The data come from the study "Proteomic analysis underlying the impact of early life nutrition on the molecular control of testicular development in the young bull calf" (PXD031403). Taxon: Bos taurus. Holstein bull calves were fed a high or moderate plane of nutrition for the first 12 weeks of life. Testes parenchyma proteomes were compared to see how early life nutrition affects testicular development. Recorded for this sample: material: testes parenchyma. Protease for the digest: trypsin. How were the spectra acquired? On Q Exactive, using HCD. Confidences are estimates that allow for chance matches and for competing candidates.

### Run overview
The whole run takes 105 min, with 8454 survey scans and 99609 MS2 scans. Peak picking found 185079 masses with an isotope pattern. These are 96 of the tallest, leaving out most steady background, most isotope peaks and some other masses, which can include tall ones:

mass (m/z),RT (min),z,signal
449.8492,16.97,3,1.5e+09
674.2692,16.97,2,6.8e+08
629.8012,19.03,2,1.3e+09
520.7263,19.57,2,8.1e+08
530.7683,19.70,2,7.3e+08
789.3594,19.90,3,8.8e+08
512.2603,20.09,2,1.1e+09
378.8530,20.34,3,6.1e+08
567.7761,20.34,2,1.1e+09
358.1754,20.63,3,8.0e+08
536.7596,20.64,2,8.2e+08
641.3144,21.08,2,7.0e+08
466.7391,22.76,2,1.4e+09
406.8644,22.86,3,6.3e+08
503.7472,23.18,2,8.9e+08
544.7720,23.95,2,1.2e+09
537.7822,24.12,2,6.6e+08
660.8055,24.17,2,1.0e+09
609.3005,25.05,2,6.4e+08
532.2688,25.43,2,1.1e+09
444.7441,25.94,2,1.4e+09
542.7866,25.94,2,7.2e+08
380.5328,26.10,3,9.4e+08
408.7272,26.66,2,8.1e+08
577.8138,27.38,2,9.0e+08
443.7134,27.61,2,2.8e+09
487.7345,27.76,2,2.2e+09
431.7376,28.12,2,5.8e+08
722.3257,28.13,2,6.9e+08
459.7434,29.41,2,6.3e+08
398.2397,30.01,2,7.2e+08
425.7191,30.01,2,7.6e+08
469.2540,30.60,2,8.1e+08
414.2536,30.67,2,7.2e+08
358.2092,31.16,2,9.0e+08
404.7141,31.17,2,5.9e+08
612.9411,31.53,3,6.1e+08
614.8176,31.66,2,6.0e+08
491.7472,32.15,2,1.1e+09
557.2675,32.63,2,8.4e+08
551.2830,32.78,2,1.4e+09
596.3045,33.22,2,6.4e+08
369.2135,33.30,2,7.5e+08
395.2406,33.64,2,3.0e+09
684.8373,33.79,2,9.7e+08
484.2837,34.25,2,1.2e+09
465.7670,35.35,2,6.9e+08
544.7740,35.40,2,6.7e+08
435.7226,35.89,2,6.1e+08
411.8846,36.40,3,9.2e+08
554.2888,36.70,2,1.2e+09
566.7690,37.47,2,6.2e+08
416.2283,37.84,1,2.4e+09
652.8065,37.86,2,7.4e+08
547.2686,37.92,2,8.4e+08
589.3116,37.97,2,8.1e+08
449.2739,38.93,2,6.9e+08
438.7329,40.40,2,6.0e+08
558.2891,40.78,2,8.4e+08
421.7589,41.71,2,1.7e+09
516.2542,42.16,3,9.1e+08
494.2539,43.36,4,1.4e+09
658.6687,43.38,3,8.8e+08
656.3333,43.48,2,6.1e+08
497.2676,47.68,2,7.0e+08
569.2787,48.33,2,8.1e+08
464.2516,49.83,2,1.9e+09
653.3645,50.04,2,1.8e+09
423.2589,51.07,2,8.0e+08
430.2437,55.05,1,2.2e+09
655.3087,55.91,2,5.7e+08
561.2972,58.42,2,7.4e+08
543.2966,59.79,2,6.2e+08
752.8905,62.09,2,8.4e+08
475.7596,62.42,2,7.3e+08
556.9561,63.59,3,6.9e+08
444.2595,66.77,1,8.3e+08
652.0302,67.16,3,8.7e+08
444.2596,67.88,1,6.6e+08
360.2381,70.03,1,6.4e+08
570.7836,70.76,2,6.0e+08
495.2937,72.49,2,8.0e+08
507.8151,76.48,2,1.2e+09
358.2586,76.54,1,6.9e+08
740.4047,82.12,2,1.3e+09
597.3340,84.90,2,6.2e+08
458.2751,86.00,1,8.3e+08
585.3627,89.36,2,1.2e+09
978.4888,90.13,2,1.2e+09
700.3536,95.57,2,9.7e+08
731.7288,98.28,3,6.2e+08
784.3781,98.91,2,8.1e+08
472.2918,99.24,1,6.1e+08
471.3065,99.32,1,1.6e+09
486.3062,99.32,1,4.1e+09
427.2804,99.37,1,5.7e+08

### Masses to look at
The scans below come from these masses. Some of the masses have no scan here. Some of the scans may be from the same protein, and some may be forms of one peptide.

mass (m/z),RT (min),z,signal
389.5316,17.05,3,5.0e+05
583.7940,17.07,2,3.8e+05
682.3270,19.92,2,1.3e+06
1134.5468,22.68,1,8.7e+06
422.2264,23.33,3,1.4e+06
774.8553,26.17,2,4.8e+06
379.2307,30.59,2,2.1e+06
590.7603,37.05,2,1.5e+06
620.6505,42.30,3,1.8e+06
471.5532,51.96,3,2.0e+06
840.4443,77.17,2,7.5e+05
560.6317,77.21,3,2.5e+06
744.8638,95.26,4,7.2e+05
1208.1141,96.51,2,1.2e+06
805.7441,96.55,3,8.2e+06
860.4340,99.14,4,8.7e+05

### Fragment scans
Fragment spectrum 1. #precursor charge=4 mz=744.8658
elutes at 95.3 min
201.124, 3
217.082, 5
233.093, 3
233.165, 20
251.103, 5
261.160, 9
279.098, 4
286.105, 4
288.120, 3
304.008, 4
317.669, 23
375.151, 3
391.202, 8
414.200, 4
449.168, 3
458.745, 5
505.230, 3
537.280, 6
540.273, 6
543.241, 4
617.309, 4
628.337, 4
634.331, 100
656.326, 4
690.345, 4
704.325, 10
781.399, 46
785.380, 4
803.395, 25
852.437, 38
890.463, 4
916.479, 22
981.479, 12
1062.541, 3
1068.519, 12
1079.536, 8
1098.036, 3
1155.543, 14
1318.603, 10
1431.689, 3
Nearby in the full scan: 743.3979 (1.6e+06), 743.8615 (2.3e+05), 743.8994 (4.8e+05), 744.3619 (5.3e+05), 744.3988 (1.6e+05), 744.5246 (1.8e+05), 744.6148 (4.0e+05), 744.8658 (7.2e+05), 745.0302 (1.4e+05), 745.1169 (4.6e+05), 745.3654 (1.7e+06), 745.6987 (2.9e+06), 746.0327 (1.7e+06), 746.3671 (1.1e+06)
Likeliest peptide: none found

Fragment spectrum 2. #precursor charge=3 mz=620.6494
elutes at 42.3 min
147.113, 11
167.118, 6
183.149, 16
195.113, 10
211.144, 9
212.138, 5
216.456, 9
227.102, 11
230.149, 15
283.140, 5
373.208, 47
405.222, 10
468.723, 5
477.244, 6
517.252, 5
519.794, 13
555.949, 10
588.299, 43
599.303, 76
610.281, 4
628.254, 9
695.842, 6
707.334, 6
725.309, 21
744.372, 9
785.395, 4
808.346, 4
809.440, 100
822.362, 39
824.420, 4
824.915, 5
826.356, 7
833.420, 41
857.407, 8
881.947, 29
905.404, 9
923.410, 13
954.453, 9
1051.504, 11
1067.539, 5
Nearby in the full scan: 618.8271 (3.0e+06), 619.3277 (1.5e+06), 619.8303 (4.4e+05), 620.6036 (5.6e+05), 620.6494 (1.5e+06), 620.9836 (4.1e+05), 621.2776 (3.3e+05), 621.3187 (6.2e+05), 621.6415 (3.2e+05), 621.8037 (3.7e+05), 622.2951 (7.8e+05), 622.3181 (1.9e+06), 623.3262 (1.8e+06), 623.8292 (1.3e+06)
Likeliest peptide: PPPGQTEDTKPIPEPEK (0.99)
From: Hypoxia up-regulated protein 1 (HYOU1, A0A3Q1MJM1)
Fragment ions:
147.113	y1
373.208	y3
599.303	y5
809.440	y7
405.222	y7++
519.794	y9++
833.420	y15++
555.949	y15+++
881.947	y16++
588.299	y16+++
195.113	b2
477.244	b5
707.334	b7
822.362	b8
923.410	b9
1051.504	b10
744.372	b14++
824.420	y15-H2O++
905.404	b9-H2O
517.252	b10-H2O++
167.118	a2
183.149	internal-PI-CO
211.144	internal-PI
212.138	internal-TK-H2O
227.102	internal-PE
230.149	internal-TK
283.140	internal-PGQ
610.281	internal-PPGQTE
628.254	internal-PGQTED
824.915	y15-H2O++ isotope

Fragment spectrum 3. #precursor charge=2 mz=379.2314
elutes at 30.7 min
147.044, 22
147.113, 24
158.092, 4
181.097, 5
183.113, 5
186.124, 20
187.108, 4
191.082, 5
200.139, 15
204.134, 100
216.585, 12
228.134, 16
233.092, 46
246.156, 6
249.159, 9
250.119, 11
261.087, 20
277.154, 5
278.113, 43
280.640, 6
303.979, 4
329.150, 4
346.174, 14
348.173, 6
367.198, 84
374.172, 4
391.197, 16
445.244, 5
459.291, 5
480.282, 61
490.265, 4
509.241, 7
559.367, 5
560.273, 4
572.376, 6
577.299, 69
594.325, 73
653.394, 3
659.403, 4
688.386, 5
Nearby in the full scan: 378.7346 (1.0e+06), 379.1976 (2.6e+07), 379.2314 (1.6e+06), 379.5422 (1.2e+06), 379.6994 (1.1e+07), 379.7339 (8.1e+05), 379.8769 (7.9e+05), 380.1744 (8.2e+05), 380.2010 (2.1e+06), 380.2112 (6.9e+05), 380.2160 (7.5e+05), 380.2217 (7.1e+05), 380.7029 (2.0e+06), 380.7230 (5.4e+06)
Likeliest peptide: no confident match

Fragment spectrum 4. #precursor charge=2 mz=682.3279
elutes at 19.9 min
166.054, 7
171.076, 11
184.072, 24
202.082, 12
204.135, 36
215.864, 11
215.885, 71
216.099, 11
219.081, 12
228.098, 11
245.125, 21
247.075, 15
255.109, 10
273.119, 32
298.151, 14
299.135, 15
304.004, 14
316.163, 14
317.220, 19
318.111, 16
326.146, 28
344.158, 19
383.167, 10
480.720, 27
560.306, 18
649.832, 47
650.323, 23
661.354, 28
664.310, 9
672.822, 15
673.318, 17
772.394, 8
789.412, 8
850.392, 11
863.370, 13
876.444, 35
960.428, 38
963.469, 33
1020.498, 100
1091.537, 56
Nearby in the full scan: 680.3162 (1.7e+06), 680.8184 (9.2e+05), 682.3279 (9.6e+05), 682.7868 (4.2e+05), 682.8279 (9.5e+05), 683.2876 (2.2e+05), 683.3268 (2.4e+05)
Likeliest peptide: GSGAAGSSQTGDALGK (0.99)
From: Transcription factor 4 (TCF4, A0A3Q1LLQ6)
Fragment ions:
204.135	y2
317.220	y3
560.306	y6
661.354	y7
789.412	y8
876.444	y9
963.469	y10
1020.498	y11
1091.537	y12
202.082	b3
273.119	b4
344.158	b5
184.072	b3-H2O
255.109	b4-H2O
326.146	b5-H2O
383.167	b6-H2O
245.125	a4
316.163	a5
673.318	p-H2O++
216.099	internal-SQ

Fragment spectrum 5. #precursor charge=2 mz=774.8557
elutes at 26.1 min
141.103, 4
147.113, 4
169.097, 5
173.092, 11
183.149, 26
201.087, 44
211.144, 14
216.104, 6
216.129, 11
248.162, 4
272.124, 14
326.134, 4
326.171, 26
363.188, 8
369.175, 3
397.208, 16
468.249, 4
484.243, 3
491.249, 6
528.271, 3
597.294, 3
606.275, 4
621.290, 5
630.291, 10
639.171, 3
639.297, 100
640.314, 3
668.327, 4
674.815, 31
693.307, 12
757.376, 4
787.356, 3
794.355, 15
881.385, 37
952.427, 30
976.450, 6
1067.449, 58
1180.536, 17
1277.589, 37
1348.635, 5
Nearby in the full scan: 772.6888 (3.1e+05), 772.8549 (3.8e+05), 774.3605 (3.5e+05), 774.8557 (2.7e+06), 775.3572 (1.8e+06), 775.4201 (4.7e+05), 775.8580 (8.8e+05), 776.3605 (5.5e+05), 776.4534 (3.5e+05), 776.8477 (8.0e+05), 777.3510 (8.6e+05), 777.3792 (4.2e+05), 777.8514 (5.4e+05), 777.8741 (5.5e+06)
Likeliest peptide: AEAPLN[+0.9840]ASTSDQSEK (0.99)
From: Hypoxia up-regulated protein 1 (HYOU1, A0A3Q1MJM1)
Fragment ions:
147.113	y1
363.188	y3
491.249	y4
606.275	y5
693.307	y6
794.355	y7
881.385	y8
952.427	y9
1067.449	y10
1180.536	y11
1277.589	y12
639.297	y12++
1348.635	y13
674.815	y13++
201.087	b2
272.124	b3
369.175	b4
597.294	b6
668.327	b7
630.291	y12-H2O++
173.092	a2
141.103	internal-AP-CO
169.097	internal-AP
183.149	internal-PL-CO
211.144	internal-PL
326.171	internal-PLN[+0.9840]
397.208	internal-APLN[+0.9840]
484.243	internal-PLN[+0.9840]AS

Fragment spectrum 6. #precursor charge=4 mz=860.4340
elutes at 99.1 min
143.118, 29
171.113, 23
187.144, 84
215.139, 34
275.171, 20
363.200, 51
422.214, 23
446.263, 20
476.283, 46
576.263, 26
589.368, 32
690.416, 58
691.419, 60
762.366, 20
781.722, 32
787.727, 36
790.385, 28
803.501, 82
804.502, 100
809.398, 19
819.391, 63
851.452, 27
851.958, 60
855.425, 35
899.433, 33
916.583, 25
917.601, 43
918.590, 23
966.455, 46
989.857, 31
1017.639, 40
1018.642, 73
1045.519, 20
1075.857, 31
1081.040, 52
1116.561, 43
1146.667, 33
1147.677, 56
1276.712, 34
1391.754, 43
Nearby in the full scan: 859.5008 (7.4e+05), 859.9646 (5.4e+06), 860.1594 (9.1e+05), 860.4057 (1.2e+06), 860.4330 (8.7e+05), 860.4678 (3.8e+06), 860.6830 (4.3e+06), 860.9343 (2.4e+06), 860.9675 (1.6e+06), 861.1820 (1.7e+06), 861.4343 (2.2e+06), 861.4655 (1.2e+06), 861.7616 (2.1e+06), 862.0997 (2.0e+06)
Likeliest peptide: TIFTGHTAVVEDVSWHLLHESLFGSVADDQK (0.60)
From: Histone-binding protein RBBP4 (RBBP4, Q3MHL3), if the peptide is right
Fragment ions:
275.171	y2
576.263	y5
762.366	y7
819.391	y8
966.455	y9
215.139	b2
187.144	a2

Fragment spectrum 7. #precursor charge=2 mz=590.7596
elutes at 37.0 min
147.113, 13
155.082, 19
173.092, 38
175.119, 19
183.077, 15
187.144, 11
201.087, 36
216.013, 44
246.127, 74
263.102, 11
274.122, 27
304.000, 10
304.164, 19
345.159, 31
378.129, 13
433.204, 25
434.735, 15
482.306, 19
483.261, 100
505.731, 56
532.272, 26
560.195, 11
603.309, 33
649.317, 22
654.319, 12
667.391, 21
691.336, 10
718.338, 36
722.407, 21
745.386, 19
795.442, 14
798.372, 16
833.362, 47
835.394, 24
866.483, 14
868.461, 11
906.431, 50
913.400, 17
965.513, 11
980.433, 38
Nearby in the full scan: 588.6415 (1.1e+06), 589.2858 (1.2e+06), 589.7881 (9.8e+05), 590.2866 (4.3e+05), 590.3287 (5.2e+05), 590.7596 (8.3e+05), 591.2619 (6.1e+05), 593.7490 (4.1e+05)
Likeliest peptide: EAFDDAVEER (0.99)
From: a variant or close relative of Histone-binding protein RBBP4 (RBBP4, Q3MHL3)
Fragment ions:
175.119	y1
304.164	y2
433.204	y3
532.272	y4
603.309	y5
718.338	y6
833.362	y7
980.433	y8
201.087	b2
183.077	b2-H2O
560.195	b5-H2O
173.092	a2
378.129	internal-FDD
Probably mixed in: C[+57.0215]LAWSSEQAK, charge 2, m/z 590.28; its peaks: y1 147.113, b2 274.122, b3 345.159, y6 649.317, y7 835.394, y8 906.431

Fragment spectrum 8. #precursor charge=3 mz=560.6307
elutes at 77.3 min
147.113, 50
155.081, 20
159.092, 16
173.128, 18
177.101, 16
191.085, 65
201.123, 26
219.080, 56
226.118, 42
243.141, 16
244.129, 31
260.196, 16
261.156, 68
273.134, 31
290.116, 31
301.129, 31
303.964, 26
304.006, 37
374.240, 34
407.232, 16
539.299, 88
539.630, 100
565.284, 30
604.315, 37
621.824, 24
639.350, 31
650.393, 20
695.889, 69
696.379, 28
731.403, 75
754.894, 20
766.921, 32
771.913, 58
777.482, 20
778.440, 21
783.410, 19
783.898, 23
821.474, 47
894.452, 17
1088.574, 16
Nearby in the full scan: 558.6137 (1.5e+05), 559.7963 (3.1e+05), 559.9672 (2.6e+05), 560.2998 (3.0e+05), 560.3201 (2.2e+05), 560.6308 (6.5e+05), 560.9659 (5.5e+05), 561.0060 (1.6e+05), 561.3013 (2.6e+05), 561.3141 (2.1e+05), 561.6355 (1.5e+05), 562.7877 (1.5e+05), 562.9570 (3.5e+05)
Likeliest peptide: M[+15.9949]AALDREVQYLLNK (0.99)
From: Hypoxia up-regulated protein 1 (HYOU1, A0A3Q1MJM1)
Fragment ions:
147.113	y1
261.156	y2
374.240	y3
650.393	y5
778.440	y6
639.350	y10++
695.889	y11++
731.403	y12++
766.921	y13++
219.080	b2
290.116	b3
244.129	y2-NH3
155.081	b2-CH4SO
226.118	b3-CH4SO
191.085	a2
539.299	p-CH4SO+++
539.630	p-CH4SO+++ isotope

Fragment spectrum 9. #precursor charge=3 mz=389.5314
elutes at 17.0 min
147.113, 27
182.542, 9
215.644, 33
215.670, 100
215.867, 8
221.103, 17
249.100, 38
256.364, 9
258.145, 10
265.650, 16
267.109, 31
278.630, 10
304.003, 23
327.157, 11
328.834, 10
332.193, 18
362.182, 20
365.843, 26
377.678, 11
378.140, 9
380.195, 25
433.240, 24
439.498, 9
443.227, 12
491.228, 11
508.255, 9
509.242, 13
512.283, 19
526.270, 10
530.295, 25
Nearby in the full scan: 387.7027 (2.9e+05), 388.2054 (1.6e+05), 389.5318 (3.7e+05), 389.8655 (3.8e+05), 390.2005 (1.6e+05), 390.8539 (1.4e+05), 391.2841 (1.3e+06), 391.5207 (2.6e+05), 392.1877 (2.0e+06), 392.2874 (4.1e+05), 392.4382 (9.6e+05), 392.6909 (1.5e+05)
Likeliest peptide: EHLEQPTGQK (0.99)
From: Hypoxia up-regulated protein 1 (HYOU1, A0A3Q1MJM1)
Fragment ions:
147.113	y1
332.193	y3
433.240	y4
530.295	y5
265.650	y5++
267.109	b2
380.195	b3
509.242	b4
258.145	y2-NH3
512.283	y5-H2O
249.100	b2-H2O
362.182	b3-H2O
491.228	b4-H2O
508.255	internal-HLEQ

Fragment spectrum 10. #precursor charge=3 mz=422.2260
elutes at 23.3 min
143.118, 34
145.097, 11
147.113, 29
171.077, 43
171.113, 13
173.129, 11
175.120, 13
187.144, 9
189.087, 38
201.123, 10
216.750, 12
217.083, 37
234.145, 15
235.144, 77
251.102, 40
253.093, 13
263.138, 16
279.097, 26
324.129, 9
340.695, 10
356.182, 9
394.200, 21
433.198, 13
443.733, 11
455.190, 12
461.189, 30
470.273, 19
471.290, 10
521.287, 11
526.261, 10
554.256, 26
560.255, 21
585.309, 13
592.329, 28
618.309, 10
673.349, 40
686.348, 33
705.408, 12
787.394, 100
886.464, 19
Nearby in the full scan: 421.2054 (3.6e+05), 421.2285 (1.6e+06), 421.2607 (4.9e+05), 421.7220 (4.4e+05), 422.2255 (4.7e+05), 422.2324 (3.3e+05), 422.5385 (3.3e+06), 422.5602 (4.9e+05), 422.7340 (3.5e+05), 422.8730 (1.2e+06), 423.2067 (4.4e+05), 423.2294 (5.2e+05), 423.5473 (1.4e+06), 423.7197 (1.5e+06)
Likeliest peptide: DHAHVLAVSSTK (0.99)
From: 3-oxoacyl-[acyl-carrier-protein] synthase, mitochondrial (OXSM, Q0VCA7)
Fragment ions:
147.113	y1
521.287	y5
592.329	y6
705.408	y7
253.093	b2
324.129	b3
461.189	b4
560.255	b5
673.349	b6

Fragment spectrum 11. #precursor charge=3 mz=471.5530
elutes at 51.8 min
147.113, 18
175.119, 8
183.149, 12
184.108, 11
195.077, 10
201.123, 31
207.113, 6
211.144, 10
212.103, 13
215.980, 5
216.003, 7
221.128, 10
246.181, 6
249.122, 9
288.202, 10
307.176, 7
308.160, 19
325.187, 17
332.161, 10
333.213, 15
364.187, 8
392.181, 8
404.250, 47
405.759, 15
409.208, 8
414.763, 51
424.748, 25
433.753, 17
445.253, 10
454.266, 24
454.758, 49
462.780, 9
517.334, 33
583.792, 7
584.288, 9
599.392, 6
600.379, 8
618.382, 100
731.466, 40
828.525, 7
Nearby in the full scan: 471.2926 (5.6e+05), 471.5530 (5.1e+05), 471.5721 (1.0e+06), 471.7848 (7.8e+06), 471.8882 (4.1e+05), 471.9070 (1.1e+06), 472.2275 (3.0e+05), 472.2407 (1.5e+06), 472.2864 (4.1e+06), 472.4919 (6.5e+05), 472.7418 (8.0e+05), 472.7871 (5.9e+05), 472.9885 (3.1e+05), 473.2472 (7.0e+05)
Likeliest peptide: SSSFTDVETHFR (0.60)
From: Zinc finger protein 280C (ZNF280C, F1N3D2), if the peptide is right
Fragment ions:
175.119	y1
Probably mixed in: NPLTLASVK, charge 2, m/z 471.78; its peaks: y1 147.113, b2 212.103, y2 246.181, b3 325.187, y3 333.213, y4 404.250, y5 517.334, y6 618.382, y7 731.466

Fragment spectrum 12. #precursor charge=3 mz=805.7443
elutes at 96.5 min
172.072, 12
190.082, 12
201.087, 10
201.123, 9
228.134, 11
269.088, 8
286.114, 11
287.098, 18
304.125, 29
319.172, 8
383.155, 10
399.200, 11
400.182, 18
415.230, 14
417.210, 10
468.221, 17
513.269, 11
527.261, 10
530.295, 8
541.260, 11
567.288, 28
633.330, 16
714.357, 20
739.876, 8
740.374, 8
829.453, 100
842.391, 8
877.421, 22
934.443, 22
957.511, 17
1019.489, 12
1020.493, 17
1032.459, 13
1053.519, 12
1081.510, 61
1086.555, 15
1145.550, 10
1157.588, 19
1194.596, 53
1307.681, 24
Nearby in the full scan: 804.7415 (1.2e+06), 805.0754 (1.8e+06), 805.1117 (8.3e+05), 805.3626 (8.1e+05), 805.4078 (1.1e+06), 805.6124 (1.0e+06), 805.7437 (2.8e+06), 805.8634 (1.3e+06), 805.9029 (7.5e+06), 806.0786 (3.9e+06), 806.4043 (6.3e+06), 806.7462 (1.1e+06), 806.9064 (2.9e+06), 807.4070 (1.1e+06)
Likeliest peptide: EVNENFAIDLIAEQPVSQVGSR (0.90)
From: NADH dehydrogenase [ubiquinone] iron-sulfur protein 6, mitochondrial (NDUFS6, P23934)
Fragment ions:
319.172	y3
633.330	y6
829.453	y8
415.230	y8++
957.511	y9
1086.555	y10
1157.588	y11
1032.459	b9
1145.550	b10
201.123	a2
Probably mixed in: GTTHAVFYGFLLNGN, charge 2, m/z 805.90; its peaks: y2 190.082, y3 304.125, y4 417.210, b5 468.221, y5 530.295, b6 567.288, b7 714.357, b8 877.421, b9 934.443, b10 1081.510, b11 1194.596, b12 1307.681

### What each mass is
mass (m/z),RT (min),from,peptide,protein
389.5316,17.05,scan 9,EHLEQPTGQK,HYOU1
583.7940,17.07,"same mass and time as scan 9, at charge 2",EHLEQPTGQK,HYOU1
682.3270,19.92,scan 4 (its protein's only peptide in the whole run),GSGAAGSSQTGDALGK,TCF4 (rests on one peptide)
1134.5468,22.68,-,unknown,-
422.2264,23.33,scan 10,DHAHVLAVSSTK,OXSM
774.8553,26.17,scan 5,AEAPLN[+0.9840]ASTSDQSEK,HYOU1
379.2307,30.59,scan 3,unknown,-
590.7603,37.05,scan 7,EAFDDAVEER,a variant or close relative of RBBP4
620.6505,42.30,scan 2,PPPGQTEDTKPIPEPEK,HYOU1
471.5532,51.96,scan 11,SSSFTDVETHFR (uncertain),"ZNF280C, if the peptide is right"
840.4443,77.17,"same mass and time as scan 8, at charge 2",M[+15.9949]AALDREVQYLLNK,HYOU1
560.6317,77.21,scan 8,M[+15.9949]AALDREVQYLLNK,HYOU1
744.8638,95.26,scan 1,unknown,-
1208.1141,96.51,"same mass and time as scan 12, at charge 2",EVNENFAIDLIAEQPVSQVGSR,NDUFS6
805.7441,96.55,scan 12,EVNENFAIDLIAEQPVSQVGSR,NDUFS6
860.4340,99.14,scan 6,TIFTGHTAVVEDVSWHLLHESLFGSVADDQK (uncertain),"RBBP4, if the peptide is right"

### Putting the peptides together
- Scans 2, 5, 8 and 9: 4 peptides of Hypoxia up-regulated protein 1 (HYOU1, A0A3Q1MJM1). These scans cover residues 942-955, 973-987, 990-1006 and 1032-1041 of its 1049 residues.